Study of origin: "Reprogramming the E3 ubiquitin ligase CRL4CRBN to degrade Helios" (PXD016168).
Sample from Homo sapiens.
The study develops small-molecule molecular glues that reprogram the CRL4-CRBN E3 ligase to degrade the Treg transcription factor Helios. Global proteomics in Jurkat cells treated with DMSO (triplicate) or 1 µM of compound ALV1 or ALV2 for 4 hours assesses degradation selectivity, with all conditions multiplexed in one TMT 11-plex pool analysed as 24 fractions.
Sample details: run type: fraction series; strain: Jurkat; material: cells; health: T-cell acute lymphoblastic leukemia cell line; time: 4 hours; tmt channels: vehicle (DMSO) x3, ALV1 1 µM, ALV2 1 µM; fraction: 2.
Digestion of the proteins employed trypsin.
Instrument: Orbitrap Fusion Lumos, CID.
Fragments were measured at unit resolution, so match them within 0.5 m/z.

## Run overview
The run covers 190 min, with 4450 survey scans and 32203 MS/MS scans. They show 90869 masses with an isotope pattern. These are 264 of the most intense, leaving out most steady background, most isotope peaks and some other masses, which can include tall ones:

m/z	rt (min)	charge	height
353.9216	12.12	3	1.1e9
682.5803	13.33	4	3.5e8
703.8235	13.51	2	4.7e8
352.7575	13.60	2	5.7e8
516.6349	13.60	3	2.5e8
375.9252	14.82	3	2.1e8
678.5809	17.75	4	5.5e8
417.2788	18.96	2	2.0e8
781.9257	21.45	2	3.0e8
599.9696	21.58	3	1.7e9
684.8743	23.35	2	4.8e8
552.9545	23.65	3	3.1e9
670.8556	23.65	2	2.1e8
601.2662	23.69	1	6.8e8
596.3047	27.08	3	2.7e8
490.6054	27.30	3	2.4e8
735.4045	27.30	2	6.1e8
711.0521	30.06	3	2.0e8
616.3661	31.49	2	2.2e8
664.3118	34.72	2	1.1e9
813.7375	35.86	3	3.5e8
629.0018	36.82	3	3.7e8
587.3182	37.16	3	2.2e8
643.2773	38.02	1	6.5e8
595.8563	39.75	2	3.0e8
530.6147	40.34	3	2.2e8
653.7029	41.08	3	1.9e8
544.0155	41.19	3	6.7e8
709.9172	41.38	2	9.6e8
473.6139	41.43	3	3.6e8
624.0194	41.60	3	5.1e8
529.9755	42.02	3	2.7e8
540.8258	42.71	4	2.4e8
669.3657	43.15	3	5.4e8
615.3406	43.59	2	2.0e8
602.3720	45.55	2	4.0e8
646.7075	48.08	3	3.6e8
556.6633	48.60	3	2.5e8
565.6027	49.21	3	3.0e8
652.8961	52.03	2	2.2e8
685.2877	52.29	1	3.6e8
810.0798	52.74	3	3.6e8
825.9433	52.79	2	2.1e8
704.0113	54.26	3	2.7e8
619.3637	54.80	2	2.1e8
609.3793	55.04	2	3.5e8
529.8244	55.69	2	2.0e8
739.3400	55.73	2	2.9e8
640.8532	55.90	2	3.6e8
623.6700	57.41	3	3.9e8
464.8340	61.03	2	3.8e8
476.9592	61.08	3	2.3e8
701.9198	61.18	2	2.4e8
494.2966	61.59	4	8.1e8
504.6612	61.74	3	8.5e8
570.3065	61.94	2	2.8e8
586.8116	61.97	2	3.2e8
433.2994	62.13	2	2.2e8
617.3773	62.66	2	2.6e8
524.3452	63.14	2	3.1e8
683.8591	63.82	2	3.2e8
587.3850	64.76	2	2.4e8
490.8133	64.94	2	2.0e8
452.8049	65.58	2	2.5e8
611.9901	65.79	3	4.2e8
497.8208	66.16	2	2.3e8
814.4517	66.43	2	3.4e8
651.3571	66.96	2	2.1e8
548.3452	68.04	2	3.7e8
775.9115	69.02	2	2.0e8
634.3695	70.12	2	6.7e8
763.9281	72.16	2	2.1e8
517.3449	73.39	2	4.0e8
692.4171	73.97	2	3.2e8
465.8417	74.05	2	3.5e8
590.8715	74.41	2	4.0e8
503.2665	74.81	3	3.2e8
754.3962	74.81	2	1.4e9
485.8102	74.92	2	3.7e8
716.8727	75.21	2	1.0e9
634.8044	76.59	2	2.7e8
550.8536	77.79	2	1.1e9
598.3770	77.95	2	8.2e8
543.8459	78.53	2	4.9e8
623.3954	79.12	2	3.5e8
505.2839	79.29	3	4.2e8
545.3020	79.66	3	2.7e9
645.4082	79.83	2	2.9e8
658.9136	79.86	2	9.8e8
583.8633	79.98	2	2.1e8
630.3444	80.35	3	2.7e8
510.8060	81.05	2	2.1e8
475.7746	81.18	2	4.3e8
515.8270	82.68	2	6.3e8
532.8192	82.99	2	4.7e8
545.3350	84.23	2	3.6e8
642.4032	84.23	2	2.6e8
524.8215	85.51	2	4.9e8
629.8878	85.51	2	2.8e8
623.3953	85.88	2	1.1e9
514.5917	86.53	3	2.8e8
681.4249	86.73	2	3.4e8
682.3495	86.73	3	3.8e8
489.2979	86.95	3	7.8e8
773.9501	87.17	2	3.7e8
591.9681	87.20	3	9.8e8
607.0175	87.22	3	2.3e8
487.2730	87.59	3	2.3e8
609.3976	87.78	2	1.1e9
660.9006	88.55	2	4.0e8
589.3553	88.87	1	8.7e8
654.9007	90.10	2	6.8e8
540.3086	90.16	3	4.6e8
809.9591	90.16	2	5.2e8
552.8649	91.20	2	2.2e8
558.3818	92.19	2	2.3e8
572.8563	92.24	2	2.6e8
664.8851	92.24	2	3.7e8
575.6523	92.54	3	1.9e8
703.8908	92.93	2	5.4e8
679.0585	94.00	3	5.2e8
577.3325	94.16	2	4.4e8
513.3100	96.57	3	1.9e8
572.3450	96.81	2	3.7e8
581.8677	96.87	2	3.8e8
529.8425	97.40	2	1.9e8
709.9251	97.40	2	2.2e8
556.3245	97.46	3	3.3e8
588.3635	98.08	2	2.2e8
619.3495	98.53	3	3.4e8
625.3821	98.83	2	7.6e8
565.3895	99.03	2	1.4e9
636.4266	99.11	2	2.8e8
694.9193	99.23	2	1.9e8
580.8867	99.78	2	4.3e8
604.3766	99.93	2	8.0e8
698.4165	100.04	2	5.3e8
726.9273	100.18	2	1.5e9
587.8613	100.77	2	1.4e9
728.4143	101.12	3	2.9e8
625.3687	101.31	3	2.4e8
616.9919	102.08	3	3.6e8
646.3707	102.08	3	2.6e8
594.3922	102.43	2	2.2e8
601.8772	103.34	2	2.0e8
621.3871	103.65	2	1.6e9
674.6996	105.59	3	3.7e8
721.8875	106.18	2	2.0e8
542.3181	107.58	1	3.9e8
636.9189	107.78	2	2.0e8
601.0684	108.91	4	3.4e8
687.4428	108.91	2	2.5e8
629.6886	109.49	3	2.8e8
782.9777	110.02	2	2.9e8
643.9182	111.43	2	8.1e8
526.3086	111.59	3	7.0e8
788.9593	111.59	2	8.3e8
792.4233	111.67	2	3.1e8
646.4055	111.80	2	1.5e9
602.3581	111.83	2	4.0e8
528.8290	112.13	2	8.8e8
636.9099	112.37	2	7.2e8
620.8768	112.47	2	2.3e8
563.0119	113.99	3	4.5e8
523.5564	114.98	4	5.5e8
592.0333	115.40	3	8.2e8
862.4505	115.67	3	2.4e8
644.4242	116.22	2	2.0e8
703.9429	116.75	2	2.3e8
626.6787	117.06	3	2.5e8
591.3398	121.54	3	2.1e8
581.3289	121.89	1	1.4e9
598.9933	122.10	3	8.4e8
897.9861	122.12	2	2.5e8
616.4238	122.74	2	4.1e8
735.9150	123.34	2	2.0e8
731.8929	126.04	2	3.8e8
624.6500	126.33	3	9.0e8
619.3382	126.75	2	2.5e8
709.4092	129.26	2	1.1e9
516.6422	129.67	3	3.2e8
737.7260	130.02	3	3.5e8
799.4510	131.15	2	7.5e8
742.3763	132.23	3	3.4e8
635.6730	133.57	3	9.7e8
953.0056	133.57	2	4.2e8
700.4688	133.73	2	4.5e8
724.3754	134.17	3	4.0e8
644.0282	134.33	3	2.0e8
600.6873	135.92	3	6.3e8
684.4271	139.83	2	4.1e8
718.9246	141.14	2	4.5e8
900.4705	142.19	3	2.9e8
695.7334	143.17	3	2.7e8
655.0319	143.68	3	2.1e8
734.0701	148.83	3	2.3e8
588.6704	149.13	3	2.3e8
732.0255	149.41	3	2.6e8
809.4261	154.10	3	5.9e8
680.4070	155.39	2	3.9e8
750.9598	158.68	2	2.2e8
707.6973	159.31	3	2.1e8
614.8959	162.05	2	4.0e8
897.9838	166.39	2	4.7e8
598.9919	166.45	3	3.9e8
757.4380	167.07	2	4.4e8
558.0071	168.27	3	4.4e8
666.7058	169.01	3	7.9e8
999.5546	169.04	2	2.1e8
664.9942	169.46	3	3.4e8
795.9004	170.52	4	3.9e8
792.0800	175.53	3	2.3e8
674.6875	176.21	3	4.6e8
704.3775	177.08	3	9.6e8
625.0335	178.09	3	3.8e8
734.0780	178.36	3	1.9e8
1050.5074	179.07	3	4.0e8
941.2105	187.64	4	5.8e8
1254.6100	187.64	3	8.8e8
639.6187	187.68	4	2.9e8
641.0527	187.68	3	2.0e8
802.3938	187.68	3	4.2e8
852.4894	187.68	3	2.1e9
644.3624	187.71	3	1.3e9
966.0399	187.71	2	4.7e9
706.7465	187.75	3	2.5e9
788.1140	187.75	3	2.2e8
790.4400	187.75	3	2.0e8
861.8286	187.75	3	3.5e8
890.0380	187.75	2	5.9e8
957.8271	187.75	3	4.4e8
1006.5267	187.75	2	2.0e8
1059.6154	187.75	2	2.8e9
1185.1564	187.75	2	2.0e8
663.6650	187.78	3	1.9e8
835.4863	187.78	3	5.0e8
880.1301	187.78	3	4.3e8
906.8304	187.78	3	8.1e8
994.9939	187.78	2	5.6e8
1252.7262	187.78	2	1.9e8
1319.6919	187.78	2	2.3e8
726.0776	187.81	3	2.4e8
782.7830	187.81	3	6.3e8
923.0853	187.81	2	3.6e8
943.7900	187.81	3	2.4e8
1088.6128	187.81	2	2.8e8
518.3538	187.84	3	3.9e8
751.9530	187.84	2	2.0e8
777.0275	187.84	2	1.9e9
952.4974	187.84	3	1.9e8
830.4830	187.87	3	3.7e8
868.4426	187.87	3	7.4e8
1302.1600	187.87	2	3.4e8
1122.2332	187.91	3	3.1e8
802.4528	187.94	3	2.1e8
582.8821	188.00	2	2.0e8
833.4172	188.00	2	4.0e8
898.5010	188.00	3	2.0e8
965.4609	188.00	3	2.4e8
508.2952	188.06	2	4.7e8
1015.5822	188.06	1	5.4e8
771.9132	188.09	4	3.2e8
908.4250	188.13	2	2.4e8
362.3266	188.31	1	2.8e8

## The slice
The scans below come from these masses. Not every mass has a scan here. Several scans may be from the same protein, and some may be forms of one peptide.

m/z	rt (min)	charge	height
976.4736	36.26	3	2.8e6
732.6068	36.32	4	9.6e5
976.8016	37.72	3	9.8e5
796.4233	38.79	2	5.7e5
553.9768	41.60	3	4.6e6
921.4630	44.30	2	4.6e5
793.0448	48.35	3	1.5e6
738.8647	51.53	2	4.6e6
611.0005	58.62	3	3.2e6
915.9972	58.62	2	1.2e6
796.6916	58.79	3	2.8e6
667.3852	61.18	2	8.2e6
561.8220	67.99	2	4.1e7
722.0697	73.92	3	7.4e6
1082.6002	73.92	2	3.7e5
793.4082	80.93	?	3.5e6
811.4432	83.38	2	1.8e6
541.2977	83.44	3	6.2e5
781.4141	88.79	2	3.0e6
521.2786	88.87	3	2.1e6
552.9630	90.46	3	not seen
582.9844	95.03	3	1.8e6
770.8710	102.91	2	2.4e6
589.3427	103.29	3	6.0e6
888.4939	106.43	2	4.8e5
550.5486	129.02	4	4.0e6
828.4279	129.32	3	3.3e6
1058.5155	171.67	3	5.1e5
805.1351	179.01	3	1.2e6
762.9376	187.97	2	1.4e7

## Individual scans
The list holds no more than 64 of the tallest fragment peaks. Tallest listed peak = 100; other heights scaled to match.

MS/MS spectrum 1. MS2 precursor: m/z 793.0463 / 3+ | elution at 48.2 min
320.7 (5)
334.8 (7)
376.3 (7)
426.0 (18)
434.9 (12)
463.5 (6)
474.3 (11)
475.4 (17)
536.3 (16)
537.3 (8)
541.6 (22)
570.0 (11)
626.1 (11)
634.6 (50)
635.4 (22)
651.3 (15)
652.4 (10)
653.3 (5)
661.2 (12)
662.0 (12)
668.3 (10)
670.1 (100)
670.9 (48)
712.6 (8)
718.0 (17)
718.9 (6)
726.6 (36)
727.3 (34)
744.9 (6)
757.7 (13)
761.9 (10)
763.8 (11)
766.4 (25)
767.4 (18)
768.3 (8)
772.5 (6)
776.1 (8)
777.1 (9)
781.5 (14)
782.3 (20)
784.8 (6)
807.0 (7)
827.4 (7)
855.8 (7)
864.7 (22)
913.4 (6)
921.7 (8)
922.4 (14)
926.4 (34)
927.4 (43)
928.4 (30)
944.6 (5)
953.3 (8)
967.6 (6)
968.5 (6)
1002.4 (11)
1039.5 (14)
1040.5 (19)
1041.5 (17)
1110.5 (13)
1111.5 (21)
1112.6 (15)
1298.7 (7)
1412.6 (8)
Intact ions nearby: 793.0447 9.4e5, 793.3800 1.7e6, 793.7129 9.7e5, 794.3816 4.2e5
Matched peaks:
b4++	334.8
y1	376.3
b6++	434.9
b2	474.3
y2	536.3
y2 iso1	537.3
b8++	541.6
b9++	570.0
b10++	634.6
y3	651.3
b4	668.3
b11++	670.1
b12++	726.6
y4	766.4
b5	781.5
b15++	921.7
y5	926.4
b7	967.6
y6	1039.5
y7	1110.5
Putative peptide: [TMT6plex]-EDGHLSVNGEALC[Carbamidomethyl]DDC[Carbamidomethyl]K[TMT6plex]
Confidence in the match: secure
Also possible: -
From: Isoform 8 of SUN domain-containing protein 1 (SUN1, O94901-9)

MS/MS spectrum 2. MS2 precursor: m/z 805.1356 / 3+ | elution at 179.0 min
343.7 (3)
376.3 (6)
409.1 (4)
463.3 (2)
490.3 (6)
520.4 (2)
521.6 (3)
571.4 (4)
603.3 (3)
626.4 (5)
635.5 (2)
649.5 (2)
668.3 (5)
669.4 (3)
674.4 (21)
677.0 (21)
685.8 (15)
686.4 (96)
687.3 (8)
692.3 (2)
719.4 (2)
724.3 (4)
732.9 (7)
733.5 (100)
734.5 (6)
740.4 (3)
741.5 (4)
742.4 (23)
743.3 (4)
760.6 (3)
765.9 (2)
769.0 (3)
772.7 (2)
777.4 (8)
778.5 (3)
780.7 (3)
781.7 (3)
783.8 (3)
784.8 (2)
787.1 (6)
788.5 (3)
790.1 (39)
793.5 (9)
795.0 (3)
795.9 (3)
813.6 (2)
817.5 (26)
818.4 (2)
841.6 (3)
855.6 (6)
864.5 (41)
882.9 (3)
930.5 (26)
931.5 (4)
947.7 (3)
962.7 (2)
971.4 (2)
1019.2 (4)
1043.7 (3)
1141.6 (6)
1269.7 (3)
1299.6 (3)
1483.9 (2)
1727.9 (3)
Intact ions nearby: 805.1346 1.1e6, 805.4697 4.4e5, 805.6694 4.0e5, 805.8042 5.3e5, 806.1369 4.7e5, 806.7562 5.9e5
Matched peaks:
y4++	343.7
y1	376.3
y2	490.3
b4	626.4
b11++	635.5
b12-H2O++	677.0
b12++	685.8
y4	686.4
y4 iso1	687.3
b13-H2O++	733.5
b5	740.4
b13++	742.4
y13++	787.1
b14-H2O++	790.1
y5	817.5
y5 iso1	818.4
b6	841.6
b15-H2O++	855.6
b15++	864.5
y6	930.5
y6 iso1	931.5
b17++	962.7
y7	1043.7
b10	1141.6
b11	1269.7
b13	1483.9
b15	1727.9
Putative peptide: [TMT6plex]-PLSVNTSGGVQTILMPVNK[TMT6plex]
Confidence in the match: secure
Also possible: -
From: YEATS domain-containing protein 2 (YEATS2, Q9ULM3)

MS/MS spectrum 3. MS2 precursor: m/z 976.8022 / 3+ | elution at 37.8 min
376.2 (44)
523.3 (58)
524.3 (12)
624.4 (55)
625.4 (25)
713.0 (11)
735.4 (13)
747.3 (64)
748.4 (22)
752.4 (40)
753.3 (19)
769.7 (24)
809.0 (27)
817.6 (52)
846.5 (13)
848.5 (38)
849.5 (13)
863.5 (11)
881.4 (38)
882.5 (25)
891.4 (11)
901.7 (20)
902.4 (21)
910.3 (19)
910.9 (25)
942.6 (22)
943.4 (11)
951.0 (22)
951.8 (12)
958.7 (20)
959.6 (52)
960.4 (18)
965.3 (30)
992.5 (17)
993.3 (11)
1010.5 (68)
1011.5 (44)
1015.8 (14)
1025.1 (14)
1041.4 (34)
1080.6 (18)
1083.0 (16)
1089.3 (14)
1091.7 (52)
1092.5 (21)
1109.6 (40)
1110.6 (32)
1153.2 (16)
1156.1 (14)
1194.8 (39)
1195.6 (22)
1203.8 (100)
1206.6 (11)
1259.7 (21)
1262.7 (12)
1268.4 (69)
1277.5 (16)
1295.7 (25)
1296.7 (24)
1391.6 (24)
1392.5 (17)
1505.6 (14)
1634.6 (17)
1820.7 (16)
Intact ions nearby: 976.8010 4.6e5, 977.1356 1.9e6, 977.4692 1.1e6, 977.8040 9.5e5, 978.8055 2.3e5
Matched peaks:
y1	376.2
y2	523.3
y2 iso1	524.3
y3	624.4
y3 iso1	625.4
y4-NH3	735.4
b5	747.3
b5 iso1	748.4
y4	752.4
y11++	769.7
b13++	817.6
b6	848.5
b6 iso1	849.5
y5-H2O	863.5
y5	881.4
y5 iso1	882.5
y13++	891.4
b16-H2O++	951.0
y6-H2O	992.5
y6-H2O iso1	993.3
y6	1010.5
y6 iso1	1011.5
y16++	1041.4
y17-NH3++ or y17-H2O++	1083.0
b18++	1089.3
y17++	1091.7
y7	1109.6
y7 iso1	1110.6
b19++	1153.2
b20-H2O++	1194.8
b20++	1203.8
b10	1262.7
y9	1295.7
y9 iso1	1296.7
b11	1391.6
b11 iso1	1392.5
b12	1505.6
Putative peptide: [TMT6plex]-NSSTQTQN[Deamidated]GNENQGEVEEQTFK[TMT6plex]
Confidence in the match: uncertain
Also possible: [TMT6plex]-NSSTQTQNGN[Deamidated]ENQGEVEEQTFK[TMT6plex], outside chance; [TMT6plex]-N[Deamidated]SSTQTQNGNENQGEVEEQTFK[TMT6plex], outside chance
From: A-kinase anchor protein 9 (AKAP9, Q99996)

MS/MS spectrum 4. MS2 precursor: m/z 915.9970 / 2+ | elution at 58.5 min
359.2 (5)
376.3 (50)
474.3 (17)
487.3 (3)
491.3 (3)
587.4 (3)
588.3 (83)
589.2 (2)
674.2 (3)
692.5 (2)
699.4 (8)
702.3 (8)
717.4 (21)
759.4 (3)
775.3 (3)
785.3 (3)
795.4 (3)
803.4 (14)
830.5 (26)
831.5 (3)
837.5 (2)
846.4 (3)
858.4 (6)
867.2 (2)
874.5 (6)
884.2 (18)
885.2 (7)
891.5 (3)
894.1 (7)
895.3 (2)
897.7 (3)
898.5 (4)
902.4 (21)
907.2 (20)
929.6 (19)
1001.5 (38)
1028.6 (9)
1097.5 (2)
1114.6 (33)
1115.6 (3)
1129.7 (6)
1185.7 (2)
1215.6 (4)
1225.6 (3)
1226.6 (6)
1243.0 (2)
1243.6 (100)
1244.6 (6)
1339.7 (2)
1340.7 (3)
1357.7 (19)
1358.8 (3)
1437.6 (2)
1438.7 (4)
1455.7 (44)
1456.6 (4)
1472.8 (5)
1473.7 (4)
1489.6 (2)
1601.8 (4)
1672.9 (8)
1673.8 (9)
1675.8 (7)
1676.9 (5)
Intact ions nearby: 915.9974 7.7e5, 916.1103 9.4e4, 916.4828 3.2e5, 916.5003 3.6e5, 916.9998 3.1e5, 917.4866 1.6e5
Matched peaks:
y1	376.3
b2	474.3
y2	491.3
y3 or b3	588.3
a4	674.2
y4-H2O	699.4
b4	702.3
y4	717.4
a5	775.3
b5-H2O	785.3
b5	803.4
y5	830.5
y5 iso1	831.5
a6	874.5
b6	902.4
precursor-H2O++	907.2
y6	929.6
b7	1001.5
y7	1028.6
b8-NH3	1097.5
b8	1114.6
b8 iso1	1115.6
y8	1129.7
a9	1215.6
b9-NH3	1226.6
y9 or b9	1243.6
y10-H2O	1339.7
y10	1357.7
y10 iso1	1358.8
b11-H2O	1437.6
b11-NH3	1438.7
b11	1455.7
b11 iso1	1456.6
y11	1472.8
y11 iso1	1473.7
Putative peptide: [TMT6plex]-EDNNTVVLEPDK[TMT6plex]
Confidence in the match: secure
Also possible: -
From: Nuclear receptor coactivator 7 (NCOA7, Q8NI08)

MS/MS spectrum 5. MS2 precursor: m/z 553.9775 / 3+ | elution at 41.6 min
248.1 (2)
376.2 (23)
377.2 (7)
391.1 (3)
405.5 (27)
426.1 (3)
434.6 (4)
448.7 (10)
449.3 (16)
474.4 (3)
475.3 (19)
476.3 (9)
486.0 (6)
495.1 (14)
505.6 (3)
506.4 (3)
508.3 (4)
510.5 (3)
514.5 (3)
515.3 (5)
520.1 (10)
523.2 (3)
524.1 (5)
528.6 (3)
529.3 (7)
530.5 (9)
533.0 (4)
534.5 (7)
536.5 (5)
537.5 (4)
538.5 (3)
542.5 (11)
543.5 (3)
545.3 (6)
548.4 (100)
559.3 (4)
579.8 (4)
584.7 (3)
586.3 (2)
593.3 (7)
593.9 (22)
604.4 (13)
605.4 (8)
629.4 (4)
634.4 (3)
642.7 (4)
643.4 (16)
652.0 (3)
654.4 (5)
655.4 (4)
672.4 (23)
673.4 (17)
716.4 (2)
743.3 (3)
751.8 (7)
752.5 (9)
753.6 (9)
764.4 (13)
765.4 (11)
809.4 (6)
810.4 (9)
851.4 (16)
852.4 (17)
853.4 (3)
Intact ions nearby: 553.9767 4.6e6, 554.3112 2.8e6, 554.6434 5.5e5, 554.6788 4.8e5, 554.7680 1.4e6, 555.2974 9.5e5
Matched peaks:
y1	376.2
y1 iso1	377.2
b5++	405.5
b6++	448.7
y2	475.3
y6++	495.1
precursor-H2O+++	548.4
b3	559.3
b8++	593.3
y3	604.4
b4-H2O	654.4
b4	672.4
y4	764.4
b5	809.4
y5	851.4
Putative peptide: [TMT6plex]-ELSIHSC[Carbamidomethyl]EVK[TMT6plex]
Confidence in the match: secure
Also possible: -
From: WD repeat-containing protein 11 (WDR11, Q9BZH6)

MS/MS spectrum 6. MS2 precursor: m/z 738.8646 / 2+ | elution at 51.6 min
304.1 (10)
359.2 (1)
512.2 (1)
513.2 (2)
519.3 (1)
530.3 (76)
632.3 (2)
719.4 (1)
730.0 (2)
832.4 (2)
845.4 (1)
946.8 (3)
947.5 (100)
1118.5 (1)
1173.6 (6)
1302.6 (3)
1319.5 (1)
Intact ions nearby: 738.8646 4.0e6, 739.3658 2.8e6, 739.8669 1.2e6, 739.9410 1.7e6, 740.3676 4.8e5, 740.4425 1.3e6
Matched peaks:
y2	304.1
b1	359.2
y4-H2O	512.2
y4-NH3	513.2
b2	519.3
y4	530.3
b3	632.3
b4	719.4
b5	832.4
y7	845.4
b6	947.5
y9	1118.5
b8	1173.6
b9	1302.6
Putative peptide: [TMT6plex]-EC[Carbamidomethyl]LSLDPEER
Confidence in the match: secure
Also possible: -
From: Nuclear receptor coactivator 7 (NCOA7, Q8NI08)

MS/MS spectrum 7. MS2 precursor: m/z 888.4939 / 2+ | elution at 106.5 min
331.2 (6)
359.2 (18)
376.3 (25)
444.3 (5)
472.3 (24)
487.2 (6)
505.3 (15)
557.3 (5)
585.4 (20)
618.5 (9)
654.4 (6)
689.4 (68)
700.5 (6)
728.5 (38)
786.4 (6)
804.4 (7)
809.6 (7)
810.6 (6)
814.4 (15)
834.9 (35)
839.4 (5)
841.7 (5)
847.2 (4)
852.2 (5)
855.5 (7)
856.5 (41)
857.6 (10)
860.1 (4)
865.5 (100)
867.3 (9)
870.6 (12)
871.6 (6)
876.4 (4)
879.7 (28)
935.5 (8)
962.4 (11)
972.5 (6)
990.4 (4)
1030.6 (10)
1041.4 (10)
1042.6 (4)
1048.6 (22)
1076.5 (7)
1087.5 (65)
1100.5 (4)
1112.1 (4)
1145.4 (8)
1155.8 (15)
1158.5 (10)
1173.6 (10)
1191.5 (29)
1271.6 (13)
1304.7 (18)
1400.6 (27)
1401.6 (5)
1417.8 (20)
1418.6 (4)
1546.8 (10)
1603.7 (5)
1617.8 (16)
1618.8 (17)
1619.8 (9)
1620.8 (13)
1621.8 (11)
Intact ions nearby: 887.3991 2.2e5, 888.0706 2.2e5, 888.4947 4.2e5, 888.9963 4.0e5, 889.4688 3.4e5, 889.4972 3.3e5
Matched peaks:
a1	331.2
b1	359.2
y1	376.3
a2	444.3
b2	472.3
y2-H2O	487.2
y2	505.3
a3	557.3
b3	585.4
y3	618.5
y4	689.4
b4	700.5
y5	804.4
b5	814.4
precursor-H2O++	879.7
y7	962.4
b7	972.5
y8	1076.5
b8	1087.5
b9	1158.5
y9-H2O	1173.6
y9	1191.5
b10	1271.6
y10	1304.7
b11	1400.6
b11 iso1	1401.6
y11	1417.8
y11 iso1	1418.6
Putative peptide: [TMT6plex]-ELIS[Formyl]NASDALEK[TMT6plex]
Confidence in the match: favoured
Also possible: [TMT6plex]-ELISNAS[Formyl]DALEK[TMT6plex], outside chance
From: Heat shock protein 75 kDa, mitochondrial (TRAP1, Q12931)

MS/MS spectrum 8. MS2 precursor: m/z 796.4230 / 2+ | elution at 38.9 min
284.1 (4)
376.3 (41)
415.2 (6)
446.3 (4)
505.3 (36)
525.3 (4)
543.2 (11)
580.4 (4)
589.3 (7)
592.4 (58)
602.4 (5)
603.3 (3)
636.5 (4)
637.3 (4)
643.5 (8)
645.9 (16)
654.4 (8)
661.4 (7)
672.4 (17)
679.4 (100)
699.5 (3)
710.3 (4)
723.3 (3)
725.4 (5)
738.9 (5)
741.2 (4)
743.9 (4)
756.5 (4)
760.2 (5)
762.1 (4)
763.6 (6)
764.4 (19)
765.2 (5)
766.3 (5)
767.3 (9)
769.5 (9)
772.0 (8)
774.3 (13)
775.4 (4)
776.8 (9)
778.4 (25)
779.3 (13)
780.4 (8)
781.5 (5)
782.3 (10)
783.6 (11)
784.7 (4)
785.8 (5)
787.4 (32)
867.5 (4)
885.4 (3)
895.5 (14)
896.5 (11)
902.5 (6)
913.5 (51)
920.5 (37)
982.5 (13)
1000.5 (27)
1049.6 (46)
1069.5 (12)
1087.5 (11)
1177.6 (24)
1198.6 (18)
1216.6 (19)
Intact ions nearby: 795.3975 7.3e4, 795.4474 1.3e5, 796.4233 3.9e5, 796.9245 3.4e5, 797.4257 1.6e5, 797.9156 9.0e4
Matched peaks:
b3-H2O	284.1
y1	376.3
b4	415.2
y2	505.3
b5	543.2
y8++	589.3
y3	592.4
y9++	645.9
b6-H2O	654.4
y4-H2O	661.4
b6	672.4
y4	679.4
b7-H2O	782.3
precursor-H2O++	787.4
b8-H2O	895.5
y6-H2O	902.5
b8	913.5
y6	920.5
b9-H2O	982.5
b9	1000.5
y7	1049.6
b10-H2O	1069.5
b10	1087.5
y8	1177.6
b11-H2O	1198.6
b11	1216.6
Putative peptide: ATELQEQLSSEK[TMT6plex]
Confidence in the match: secure
Also possible: -
From: A-kinase anchor protein 9 (AKAP9, Q99996)

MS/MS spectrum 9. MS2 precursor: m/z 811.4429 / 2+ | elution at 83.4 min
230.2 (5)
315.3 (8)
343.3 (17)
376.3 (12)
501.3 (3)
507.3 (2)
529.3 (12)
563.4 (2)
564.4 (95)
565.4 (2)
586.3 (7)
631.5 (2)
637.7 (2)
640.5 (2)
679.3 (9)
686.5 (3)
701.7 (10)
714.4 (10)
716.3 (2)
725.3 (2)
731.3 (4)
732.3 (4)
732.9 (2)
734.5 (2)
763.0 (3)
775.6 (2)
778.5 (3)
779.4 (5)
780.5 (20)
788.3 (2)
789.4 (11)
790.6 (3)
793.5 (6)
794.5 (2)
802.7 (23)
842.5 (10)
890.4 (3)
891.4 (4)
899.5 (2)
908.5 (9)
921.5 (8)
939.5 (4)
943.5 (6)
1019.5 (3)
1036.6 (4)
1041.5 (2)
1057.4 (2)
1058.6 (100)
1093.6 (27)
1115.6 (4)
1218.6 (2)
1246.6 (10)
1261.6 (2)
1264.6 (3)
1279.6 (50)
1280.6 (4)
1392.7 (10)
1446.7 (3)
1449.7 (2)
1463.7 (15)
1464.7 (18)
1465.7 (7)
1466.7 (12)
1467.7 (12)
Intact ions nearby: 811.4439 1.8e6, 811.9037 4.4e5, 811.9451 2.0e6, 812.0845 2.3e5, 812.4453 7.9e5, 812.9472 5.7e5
Matched peaks:
a1	315.3
b1	343.3
y1	376.3
a2	501.3
y2	507.3
b2	529.3
y3	564.4
y3 iso1	565.4
b3	586.3
y9++	640.5
y4	679.3
a4	686.5
b4	714.4
y5	780.5
precursor-H2O++	802.7
b5	842.5
y6-H2O	890.4
y6-NH3	891.4
y6	908.5
b6	943.5
y7-NH3	1019.5
y7	1036.6
b7-NH3	1041.5
b7	1058.6
y8	1093.6
b8	1115.6
a9	1218.6
b9	1246.6
y9-H2O	1261.6
y9	1279.6
y9 iso1	1280.6
Putative peptide: [TMT6plex]-IWGQQTDGMK[TMT6plex]
Confidence in the match: secure
Also possible: -
From: A-kinase anchor protein 9 (AKAP9, Q99996)

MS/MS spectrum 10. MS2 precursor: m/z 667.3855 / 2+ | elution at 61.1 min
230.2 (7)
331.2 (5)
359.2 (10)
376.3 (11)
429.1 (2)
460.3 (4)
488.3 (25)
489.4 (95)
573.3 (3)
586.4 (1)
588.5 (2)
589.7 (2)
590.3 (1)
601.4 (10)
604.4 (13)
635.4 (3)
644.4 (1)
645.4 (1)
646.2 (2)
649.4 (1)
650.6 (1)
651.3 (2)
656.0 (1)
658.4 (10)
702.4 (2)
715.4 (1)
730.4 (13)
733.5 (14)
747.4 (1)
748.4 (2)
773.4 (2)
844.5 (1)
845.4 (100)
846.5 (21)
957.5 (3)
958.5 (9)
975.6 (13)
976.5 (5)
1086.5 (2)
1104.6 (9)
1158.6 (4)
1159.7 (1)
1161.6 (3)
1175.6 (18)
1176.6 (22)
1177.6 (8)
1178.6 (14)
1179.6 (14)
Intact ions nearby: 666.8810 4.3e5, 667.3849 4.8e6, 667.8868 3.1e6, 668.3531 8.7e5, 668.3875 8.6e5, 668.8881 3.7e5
Matched peaks:
a1	331.2
b1	359.2
y1	376.3
a2	460.3
b2	488.3
y2	489.4
a3	573.3
b3	601.4
y3	604.4
precursor-H2O++	658.4
b4	730.4
y4	733.5
b5	845.4
y5	846.5
y6-H2O	957.5
b6	958.5
y6	975.6
y6 iso1	976.5
Putative peptide: [TMT6plex]-EELEDLK[TMT6plex]
Confidence in the match: uncertain
Also possible: [TMT6plex]-EELEDIK[TMT6plex], outside chance; [TMT6plex]-EEIEDLK[TMT6plex], outside chance
From: A-kinase anchor protein 9 (AKAP9, Q99996) (or a close relative)

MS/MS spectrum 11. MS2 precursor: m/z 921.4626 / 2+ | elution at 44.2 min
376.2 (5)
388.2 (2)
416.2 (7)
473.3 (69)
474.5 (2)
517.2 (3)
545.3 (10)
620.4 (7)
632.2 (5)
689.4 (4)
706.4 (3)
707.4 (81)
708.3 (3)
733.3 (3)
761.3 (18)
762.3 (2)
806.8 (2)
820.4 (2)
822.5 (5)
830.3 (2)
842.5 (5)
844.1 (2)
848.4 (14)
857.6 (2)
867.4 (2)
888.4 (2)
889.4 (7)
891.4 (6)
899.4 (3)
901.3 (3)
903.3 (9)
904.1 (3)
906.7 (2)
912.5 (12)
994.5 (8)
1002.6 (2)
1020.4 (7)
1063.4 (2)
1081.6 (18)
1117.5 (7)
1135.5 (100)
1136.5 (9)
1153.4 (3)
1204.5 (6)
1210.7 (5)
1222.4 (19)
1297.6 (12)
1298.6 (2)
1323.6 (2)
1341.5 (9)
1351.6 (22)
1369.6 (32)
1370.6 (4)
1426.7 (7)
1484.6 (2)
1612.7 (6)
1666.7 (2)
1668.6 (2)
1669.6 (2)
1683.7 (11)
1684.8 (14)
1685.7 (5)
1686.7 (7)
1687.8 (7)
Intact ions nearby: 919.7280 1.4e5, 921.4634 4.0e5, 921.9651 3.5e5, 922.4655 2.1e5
Matched peaks:
y1	376.2
a2	388.2
b2	416.2
y2	473.3
a3	517.2
b3	545.3
y3	620.4
b4	632.2
y4-H2O	689.4
y4	707.4
y4 iso1	708.3
a5	733.3
b5	761.3
b5 iso1	762.3
y5	822.5
b6-H2O	830.3
b6	848.4
a7	891.4
b7-H2O	901.3
precursor-H2O++	912.5
y7	994.5
b8	1020.4
y8	1081.6
b9-H2O	1117.5
b9	1135.5
b9 iso1	1136.5
b10-H2O	1204.5
y9	1210.7
b10	1222.4
y10	1297.6
y10 iso1	1298.6
a11	1341.5
b11-H2O	1351.6
b11	1369.6
b11 iso1	1370.6
y11	1426.7
Putative peptide: [TMT6plex]-GEESESATDSFPK[TMT6plex]
Confidence in the match: secure
Also possible: -
From: A-kinase anchor protein 9 (AKAP9, Q99996)

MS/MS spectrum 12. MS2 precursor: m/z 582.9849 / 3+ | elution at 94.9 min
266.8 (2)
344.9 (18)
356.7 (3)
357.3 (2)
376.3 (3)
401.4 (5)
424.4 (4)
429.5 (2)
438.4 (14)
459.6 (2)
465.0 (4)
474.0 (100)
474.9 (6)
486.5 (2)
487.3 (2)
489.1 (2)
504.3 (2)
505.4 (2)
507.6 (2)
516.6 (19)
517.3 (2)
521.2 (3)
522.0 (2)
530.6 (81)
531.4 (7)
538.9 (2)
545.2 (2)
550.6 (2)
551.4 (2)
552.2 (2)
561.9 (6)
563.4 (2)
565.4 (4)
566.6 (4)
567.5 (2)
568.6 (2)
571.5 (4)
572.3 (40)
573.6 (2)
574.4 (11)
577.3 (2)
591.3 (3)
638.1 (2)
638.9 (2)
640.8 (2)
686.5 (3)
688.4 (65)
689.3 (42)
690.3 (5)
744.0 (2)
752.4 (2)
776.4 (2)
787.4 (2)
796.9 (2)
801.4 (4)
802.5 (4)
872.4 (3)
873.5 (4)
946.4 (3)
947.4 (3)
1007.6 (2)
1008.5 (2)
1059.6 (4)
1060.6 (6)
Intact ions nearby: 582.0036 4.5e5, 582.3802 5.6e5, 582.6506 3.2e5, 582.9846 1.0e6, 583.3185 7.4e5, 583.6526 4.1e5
Matched peaks:
y6++	344.9
b4++	356.7
y7++	401.4
b5++	438.4
b6++	474.0
y4	504.3
b7++	530.6
b3	565.4
y5-NH3	574.4
y5	591.3
y6	688.4
y7	801.4
y8	872.4
b6	946.4
b7	1059.6
Putative peptide: [TMT6plex]-HTPFYALPSSLER
Confidence in the match: secure
Also possible: -
From: YEATS domain-containing protein 2 (YEATS2, Q9ULM3)

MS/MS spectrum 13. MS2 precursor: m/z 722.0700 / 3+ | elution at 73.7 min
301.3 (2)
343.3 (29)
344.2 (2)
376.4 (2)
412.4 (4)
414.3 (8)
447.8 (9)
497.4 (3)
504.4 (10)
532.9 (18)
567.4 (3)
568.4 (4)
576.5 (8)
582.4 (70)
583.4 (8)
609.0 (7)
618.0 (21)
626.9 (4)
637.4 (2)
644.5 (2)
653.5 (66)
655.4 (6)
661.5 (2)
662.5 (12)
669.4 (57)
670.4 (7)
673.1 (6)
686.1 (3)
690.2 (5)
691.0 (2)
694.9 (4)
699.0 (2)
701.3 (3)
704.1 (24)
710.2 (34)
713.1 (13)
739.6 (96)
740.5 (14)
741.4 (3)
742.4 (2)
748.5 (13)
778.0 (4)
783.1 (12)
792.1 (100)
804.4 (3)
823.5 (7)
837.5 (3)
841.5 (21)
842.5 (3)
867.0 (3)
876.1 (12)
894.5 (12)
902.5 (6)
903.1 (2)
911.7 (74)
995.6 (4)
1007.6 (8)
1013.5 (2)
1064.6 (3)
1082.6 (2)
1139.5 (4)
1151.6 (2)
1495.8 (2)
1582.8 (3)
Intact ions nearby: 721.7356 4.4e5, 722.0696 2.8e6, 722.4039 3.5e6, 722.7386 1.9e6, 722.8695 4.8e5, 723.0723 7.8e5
Matched peaks:
b1	301.3
y3	343.3
y4	414.3
b8++ or y10-H2O++	447.8
b3	497.4
b9++	504.4
b10++	532.9
b11-H2O++	567.4
b4	568.4
b11++	576.5
y6	582.4
y6 iso1	583.4
b12-H2O++	618.0
b5-H2O	637.4
b13-H2O++	653.5
b5	655.4
b13++ or y15-H2O++	662.5
y7	669.4
y7 iso1	670.4
b14-H2O++	704.1
b14++	713.1
b15-H2O++	739.6
y8	740.5
y8 iso1	741.4
b15++	748.5
b16-H2O++	783.1
b16++	792.1
y9	841.5
y9 iso1	842.5
b18++	876.1
b8 or y10-H2O	894.5
b19++	911.7
b9	1007.6
y11	1013.5
b10	1064.6
b11	1151.6
b15	1495.8
b16	1582.8
Putative peptide: [TMT6plex]-APVASPAALGSTATASPAAPAR
Confidence in the match: secure
Also possible: -
From: Zinc finger protein 574 (ZNF574, Q6ZN55)

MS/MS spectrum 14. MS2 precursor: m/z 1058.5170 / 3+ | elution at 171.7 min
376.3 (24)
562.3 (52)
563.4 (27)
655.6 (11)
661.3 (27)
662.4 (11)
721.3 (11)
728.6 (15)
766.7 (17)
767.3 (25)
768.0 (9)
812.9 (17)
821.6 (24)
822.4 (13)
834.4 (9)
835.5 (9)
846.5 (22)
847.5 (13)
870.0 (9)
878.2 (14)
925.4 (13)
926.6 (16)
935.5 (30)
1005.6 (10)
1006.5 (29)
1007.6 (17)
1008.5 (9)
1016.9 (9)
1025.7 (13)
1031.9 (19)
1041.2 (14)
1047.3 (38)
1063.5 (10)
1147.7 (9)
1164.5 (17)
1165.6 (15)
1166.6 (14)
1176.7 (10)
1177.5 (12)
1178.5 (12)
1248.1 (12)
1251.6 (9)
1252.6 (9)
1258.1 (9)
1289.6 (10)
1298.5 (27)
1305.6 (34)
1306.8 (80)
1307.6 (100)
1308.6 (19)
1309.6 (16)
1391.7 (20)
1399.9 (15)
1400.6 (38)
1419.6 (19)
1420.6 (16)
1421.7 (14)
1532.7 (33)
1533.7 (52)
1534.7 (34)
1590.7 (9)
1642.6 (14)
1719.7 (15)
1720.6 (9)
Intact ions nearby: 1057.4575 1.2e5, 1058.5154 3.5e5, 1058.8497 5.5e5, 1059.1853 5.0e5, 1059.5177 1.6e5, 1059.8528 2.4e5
Matched peaks:
y1	376.3
y2	562.3
y3	661.3
y3 iso1	662.4
b4	721.3
y11++	728.6
y13++	821.6
b5	834.4
y5	846.5
y5 iso1	847.5
y14++	878.2
b16++	1005.6
y6	1006.5
y6 iso1	1007.6
b7	1063.5
y8	1164.5
y8 iso1	1165.6
b8	1176.7
b21-H2O++	1248.1
y9	1251.6
b9	1305.6
b22++	1306.8
y10	1308.6
y10 iso1	1309.6
b10	1419.6
b10 iso1	1420.6
b11	1532.7
Putative peptide: [TMT6plex]-YQAEINDLENLGEM[Oxidation]GSGTC[Carbamidomethyl]GQVWK[TMT6plex]
Confidence in the match: secure
Also possible: -
From: Dual specificity mitogen-activated protein kinase kinase 7 (MAP2K7, O14733)

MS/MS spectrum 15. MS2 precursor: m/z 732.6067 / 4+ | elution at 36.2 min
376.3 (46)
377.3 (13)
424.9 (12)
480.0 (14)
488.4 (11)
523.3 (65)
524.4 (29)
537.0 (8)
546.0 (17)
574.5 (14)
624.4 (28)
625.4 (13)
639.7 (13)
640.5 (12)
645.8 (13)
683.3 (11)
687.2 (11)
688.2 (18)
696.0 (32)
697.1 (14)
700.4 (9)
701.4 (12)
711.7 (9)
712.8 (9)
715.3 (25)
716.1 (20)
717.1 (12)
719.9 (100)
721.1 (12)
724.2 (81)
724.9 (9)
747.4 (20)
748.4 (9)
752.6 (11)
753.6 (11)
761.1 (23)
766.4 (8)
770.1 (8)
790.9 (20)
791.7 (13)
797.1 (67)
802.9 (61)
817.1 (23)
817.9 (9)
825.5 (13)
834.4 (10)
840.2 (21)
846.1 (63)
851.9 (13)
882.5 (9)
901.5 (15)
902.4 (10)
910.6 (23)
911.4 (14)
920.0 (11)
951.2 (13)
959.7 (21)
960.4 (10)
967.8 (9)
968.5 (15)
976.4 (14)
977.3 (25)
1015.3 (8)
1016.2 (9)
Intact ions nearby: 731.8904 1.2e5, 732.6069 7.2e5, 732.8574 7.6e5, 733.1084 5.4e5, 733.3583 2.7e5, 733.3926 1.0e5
Matched peaks:
y1	376.3
y1 iso1	377.3
y2	523.3
y2 iso1	524.4
y3	624.4
y3 iso1	625.4
b11++	696.0
b5	747.4
b5 iso1	748.4
y4	752.6
b13++	817.1
b16++	959.7
b7 or y15++	976.4
Putative peptide: [TMT6plex]-NSSTQTQNGNENQGEVEEQTFK[TMT6plex]
Confidence in the match: probable
Also possible: -
From: A-kinase anchor protein 9 (AKAP9, Q99996)

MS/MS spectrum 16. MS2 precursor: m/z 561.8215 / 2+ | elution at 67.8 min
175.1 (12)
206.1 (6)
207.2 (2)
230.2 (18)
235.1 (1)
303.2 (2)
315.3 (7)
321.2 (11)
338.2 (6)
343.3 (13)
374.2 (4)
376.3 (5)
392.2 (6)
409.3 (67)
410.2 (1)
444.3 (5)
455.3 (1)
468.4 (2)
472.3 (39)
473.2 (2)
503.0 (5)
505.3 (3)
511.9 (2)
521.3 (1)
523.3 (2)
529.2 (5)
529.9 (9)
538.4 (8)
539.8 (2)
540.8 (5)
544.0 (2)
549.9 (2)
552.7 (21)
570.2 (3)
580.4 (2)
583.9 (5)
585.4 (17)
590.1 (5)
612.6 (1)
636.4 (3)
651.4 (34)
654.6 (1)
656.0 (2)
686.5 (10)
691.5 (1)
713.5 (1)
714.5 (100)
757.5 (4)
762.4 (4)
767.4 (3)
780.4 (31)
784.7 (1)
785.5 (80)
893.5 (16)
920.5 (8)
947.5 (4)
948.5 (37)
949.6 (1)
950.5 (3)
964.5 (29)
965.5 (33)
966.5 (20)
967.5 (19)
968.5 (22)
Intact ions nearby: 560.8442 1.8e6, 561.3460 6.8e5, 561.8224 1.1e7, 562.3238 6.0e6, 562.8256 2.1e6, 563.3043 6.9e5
Matched peaks:
y1	175.1
a1	315.3
y2-NH3	321.2
y2	338.2
b1	343.3
y3-NH3	392.2
y3	409.3
y3 iso1	410.2
a2	444.3
b2	472.3
b2 iso1	473.2
y4	538.4
precursor-H2O++	552.7
b3	585.4
y5	651.4
a4	686.5
b4	714.5
a5	757.5
y6-H2O	762.4
b5-H2O	767.4
y6	780.4
b5	785.5
b6	948.5
b6 iso1	949.6
Putative peptide: [TMT6plex]-LELEAYR
Confidence in the match: secure
Also possible: -
From: Telomeric repeat-binding factor 2-interacting protein 1 (TERF2IP, Q9NYB0)

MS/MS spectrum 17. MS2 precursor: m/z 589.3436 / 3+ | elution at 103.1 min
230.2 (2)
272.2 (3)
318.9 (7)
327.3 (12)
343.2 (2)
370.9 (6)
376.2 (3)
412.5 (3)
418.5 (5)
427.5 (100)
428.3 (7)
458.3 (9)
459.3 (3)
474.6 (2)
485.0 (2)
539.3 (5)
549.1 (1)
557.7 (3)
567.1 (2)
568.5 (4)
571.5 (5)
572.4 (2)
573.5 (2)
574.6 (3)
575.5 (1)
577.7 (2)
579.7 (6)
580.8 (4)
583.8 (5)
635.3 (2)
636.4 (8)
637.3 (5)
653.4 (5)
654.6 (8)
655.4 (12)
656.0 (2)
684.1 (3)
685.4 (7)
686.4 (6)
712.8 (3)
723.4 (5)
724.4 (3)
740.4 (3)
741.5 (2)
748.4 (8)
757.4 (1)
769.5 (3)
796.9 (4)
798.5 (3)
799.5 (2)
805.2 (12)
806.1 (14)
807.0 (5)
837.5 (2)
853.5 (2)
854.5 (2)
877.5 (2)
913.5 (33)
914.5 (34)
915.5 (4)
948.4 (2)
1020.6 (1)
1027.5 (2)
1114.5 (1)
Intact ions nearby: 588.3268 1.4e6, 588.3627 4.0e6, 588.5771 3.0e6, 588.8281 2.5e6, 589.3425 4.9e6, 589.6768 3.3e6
Matched peaks:
y2	272.2
y5++	327.3
y6++	370.9
y7++	427.5
b2	458.3
b2 iso1	459.3
y4-NH3	539.3
y5-NH3	636.4
y5	653.4
y11++	655.4
b4	685.4
y6-NH3	723.4
y6	740.4
y6 iso1	741.5
b5	798.5
b5 iso1	799.5
y7	853.5
b6	913.5
Putative peptide: [TMT6plex]-IDLNLDISPQRPR
Confidence in the match: secure
Also possible: -
From: Dual specificity mitogen-activated protein kinase kinase 7 (MAP2K7, O14733)

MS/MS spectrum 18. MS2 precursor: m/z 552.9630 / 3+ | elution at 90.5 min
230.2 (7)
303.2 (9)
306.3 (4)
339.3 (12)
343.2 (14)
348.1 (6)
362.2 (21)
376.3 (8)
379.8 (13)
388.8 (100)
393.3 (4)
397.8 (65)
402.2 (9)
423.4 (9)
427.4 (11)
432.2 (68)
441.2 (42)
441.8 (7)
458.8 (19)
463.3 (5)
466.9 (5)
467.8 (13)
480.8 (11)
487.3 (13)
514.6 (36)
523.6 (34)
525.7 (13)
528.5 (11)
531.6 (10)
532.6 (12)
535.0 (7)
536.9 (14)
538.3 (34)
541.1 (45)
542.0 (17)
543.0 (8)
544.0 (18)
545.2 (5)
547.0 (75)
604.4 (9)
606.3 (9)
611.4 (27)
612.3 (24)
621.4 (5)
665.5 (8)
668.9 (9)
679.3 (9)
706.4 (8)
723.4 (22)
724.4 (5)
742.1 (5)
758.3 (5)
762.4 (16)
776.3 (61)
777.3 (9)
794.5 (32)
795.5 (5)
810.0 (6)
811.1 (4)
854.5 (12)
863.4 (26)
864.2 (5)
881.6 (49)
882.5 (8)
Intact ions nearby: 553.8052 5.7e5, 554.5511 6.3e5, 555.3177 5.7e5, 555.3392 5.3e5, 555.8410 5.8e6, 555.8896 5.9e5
Matched peaks:
y2	303.2
b1	343.2
y6-H2O++	379.8
y6++	388.8
y7++ or y3-H2O	432.2
b6++	441.2
y8++	467.8
b7-H2O++	480.8
precursor-H2O+++	547.0
b9++	604.4
b10-H2O++	668.9
y5	679.3
b4	723.4
b4 iso1	724.4
b11++	742.1
y6	776.3
y6 iso1	777.3
b5	794.5
b5 iso1	795.5
y7	863.4
y7 iso1	864.2
b6	881.6
b6 iso1	882.5
Putative peptide: [TMT6plex]-LPPWASPQTM[Oxidation]QR
Confidence in the match: secure
Also possible: -
From: Lysosomal acid phosphatase (ACP2, P11117)

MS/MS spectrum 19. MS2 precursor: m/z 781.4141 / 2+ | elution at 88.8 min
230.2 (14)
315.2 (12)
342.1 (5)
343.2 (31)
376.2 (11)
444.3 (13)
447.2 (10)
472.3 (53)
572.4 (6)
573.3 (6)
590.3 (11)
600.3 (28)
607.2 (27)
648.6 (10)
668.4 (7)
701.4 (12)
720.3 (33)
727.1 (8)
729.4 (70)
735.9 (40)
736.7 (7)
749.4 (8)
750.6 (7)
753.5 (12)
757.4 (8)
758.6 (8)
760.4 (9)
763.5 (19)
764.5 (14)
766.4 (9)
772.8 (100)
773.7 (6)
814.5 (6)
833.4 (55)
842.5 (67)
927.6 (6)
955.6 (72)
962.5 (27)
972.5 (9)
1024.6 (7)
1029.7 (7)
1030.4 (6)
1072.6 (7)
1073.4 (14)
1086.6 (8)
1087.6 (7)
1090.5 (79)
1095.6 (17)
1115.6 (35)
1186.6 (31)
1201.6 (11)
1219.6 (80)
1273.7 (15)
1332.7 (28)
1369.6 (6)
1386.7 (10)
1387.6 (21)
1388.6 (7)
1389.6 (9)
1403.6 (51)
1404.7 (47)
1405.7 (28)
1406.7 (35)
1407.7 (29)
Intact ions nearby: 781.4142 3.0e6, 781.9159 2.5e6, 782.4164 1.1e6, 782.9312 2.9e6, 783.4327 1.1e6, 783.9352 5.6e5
Matched peaks:
a1	315.2
b1	343.2
y3	376.2
a2	444.3
y4	447.2
b2	472.3
a3	572.4
y5-NH3	590.3
b3	600.3
y5	607.2
a4	701.4
y6	720.3
b4	729.4
precursor-H2O++	772.8
a5	814.5
y7	833.4
b5	842.5
a6	927.6
b6	955.6
y8	962.5
y9-H2O	1072.6
y9-NH3	1073.4
y9	1090.5
b7	1115.6
b8	1186.6
y10-H2O	1201.6
y10	1219.6
b9	1273.7
b10-H2O	1369.6
b10	1387.6
b10 iso1	1388.6
Putative peptide: [TMT6plex]-LEQELLC[Carbamidomethyl]ASNR
Confidence in the match: secure
Also possible: -
From: A-kinase anchor protein 9 (AKAP9, Q99996)

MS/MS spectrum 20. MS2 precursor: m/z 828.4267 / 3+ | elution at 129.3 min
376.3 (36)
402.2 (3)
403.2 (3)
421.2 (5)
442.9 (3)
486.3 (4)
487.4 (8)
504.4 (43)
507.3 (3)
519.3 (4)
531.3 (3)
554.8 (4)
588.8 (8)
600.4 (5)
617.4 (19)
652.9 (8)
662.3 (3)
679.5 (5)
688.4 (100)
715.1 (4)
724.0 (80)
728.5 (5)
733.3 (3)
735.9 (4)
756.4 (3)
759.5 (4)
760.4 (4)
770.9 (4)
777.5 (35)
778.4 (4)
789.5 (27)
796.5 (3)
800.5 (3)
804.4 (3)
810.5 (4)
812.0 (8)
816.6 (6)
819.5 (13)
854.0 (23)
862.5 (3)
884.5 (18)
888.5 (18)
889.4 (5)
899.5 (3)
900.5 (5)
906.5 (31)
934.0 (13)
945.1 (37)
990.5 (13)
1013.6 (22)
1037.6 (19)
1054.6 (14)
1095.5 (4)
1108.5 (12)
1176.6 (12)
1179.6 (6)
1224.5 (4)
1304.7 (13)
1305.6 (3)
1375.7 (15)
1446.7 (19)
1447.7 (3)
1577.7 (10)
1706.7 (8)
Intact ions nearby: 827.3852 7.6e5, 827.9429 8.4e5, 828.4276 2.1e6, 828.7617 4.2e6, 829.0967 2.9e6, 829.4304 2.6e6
Matched peaks:
y1	376.3
y2-H2O	486.3
y2-NH3	487.4
y2	504.4
y6++	519.3
y7++	554.8
b8++	588.8
b3	600.4
y3	617.4
b9++	652.9
b10-H2O++	679.5
b10++	688.4
b11++	724.0
b4	728.5
y10++	735.9
y4-H2O	759.5
y4-NH3	760.4
y4	777.5
y4 iso1	778.4
b12++	789.5
y11++	800.5
b13++	854.0
b6	884.5
y5-H2O	888.5
y5-H2O iso1	889.4
y5	906.5
b15++	990.5
b7	1013.6
y6	1037.6
b16++	1054.6
y7	1108.5
b8	1176.6
y8	1179.6
b9	1304.7
b9 iso1	1305.6
b10	1375.7
b11	1446.7
b11 iso1	1447.7
b12	1577.7
b13	1706.7
Putative peptide: [TMT6plex]-IQEQGVEYQAAMEC[Carbamidomethyl]LQK[TMT6plex]
Confidence in the match: secure
Also possible: -
From: A-kinase anchor protein 9 (AKAP9, Q99996)

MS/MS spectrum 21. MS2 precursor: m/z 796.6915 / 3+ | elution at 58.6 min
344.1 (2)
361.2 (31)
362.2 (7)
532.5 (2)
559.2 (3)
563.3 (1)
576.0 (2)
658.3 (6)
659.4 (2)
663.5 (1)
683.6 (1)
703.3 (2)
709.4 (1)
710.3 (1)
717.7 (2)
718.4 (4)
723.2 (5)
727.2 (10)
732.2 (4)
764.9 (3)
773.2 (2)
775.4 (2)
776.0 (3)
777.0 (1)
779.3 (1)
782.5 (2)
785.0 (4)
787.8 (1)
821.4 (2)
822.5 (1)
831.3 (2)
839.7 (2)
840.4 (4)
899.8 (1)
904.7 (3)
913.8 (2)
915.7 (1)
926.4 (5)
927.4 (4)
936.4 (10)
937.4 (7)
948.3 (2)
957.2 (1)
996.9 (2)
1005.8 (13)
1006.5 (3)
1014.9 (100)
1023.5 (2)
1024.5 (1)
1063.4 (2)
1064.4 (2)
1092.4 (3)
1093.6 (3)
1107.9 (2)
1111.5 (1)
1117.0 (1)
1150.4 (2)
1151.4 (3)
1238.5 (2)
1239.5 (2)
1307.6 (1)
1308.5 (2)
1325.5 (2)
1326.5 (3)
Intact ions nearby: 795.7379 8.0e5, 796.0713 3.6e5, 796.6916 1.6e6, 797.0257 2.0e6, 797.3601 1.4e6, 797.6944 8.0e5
Matched peaks:
y2	361.2
y2 iso1	362.2
y8++	532.5
b3	559.2
b4	658.3
b4 iso1	659.4
y12++	727.2
y7	926.4
y7 iso1	927.4
b6	936.4
b6 iso1	937.4
b16-H2O++ or b16-NH3++	1005.8
b16++	1014.9
y8	1063.4
b8-H2O	1092.4
b8-H2O iso1	1093.6
y9	1150.4
b9	1238.5
b10	1325.5
Putative peptide: [TMT6plex]-EAEVYDSSQSHESFSDWR
Confidence in the match: secure
Also possible: -
From: A-kinase anchor protein 9 (AKAP9, Q99996)

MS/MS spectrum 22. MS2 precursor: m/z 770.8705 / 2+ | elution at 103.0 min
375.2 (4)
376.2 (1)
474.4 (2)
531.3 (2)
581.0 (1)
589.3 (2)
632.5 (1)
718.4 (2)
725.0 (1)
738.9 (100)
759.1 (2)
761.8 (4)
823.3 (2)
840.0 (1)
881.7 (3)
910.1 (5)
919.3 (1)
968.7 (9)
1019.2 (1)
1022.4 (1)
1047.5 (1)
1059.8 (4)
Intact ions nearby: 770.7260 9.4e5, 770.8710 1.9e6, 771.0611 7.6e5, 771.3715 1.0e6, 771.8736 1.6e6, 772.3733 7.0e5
Matched peaks:
b4	718.4
precursor-H2O++	761.8
Putative peptide: [TMT6plex]-ETEELM[Oxidation]AWMR
Confidence in the match: uncertain
Also possible: [TMT6plex]-ETEELMAWM[Oxidation]R, outside chance
From: Heat shock protein 75 kDa, mitochondrial (TRAP1, Q12931), if the peptide is right

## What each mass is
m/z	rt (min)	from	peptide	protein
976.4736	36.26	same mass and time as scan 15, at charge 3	[TMT6plex]-NSSTQTQNGNENQGEVEEQTFK[TMT6plex]	AKAP9
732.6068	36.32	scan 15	[TMT6plex]-NSSTQTQNGNENQGEVEEQTFK[TMT6plex]	AKAP9
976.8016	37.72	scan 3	[TMT6plex]-NSSTQTQN[Deamidated]GNENQGEVEEQTFK[TMT6plex] (site uncertain)	AKAP9
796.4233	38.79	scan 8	ATELQEQLSSEK[TMT6plex]	AKAP9
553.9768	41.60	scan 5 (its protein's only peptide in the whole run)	[TMT6plex]-ELSIHSC[Carbamidomethyl]EVK[TMT6plex]	WDR11 (rests on one peptide)
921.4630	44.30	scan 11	[TMT6plex]-GEESESATDSFPK[TMT6plex]	AKAP9
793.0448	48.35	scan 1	[TMT6plex]-EDGHLSVNGEALC[Carbamidomethyl]DDC[Carbamidomethyl]K[TMT6plex]	SUN1
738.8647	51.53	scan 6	[TMT6plex]-EC[Carbamidomethyl]LSLDPEER	NCOA7
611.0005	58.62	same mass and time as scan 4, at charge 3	[TMT6plex]-EDNNTVVLEPDK[TMT6plex]	NCOA7
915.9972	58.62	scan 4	[TMT6plex]-EDNNTVVLEPDK[TMT6plex]	NCOA7
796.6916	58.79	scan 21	[TMT6plex]-EAEVYDSSQSHESFSDWR	AKAP9
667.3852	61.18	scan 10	[TMT6plex]-EELEDLK[TMT6plex] (I or L uncertain)	AKAP9 (or a close relative)
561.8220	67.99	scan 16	[TMT6plex]-LELEAYR	TERF2IP
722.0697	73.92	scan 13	[TMT6plex]-APVASPAALGSTATASPAAPAR	ZNF574
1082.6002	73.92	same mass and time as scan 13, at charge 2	[TMT6plex]-APVASPAALGSTATASPAAPAR	ZNF574
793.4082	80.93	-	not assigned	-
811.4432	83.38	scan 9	[TMT6plex]-IWGQQTDGMK[TMT6plex]	AKAP9
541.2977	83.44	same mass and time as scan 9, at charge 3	[TMT6plex]-IWGQQTDGMK[TMT6plex]	AKAP9
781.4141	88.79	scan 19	[TMT6plex]-LEQELLC[Carbamidomethyl]ASNR	AKAP9
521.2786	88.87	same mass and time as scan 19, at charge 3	[TMT6plex]-LEQELLC[Carbamidomethyl]ASNR	AKAP9
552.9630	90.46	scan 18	[TMT6plex]-LPPWASPQTM[Oxidation]QR	ACP2
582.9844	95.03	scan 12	[TMT6plex]-HTPFYALPSSLER	YEATS2
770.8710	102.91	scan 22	[TMT6plex]-ETEELM[Oxidation]AWMR (only a guess)	TRAP1, if the peptide is right
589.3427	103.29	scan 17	[TMT6plex]-IDLNLDISPQRPR	MAP2K7
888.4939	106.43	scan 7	[TMT6plex]-ELIS[Formyl]NASDALEK[TMT6plex] (site uncertain)	TRAP1
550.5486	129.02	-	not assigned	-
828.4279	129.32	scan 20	[TMT6plex]-IQEQGVEYQAAMEC[Carbamidomethyl]LQK[TMT6plex]	AKAP9
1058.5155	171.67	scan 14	[TMT6plex]-YQAEINDLENLGEM[Oxidation]GSGTC[Carbamidomethyl]GQVWK[TMT6plex]	MAP2K7
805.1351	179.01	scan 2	[TMT6plex]-PLSVNTSGGVQTILMPVNK[TMT6plex]	YEATS2
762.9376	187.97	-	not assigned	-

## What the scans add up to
- Scans 2 and 12: 2 peptides of YEATS domain-containing protein 2 (YEATS2, Q9ULM3). These scans cover residues 394-406 and 1057-1075 of its 1422 residues.
- Scans 3, 8, 9, 10, 11, 15, 19, 20 and 21: 8 peptides of A-kinase anchor protein 9 (AKAP9, Q99996). These scans cover residues 1280-1289, 1680-1701, 1948-1958, 2929-2941, 3006-3023, 3068-3084, 3147-3158 and 3240-3246 of its 3907 residues. 1 of the peptides could also come from a close relative.
- Scans 4 and 6: 2 peptides of Nuclear receptor coactivator 7 (NCOA7, Q8NI08). These scans cover residues 43-54 and 438-447 of its 942 residues.
- Scans 14 and 17: 2 peptides of Dual specificity mitogen-activated protein kinase kinase 7 (MAP2K7, O14733). These scans cover residues 28-40 and 113-136 of its 419 residues.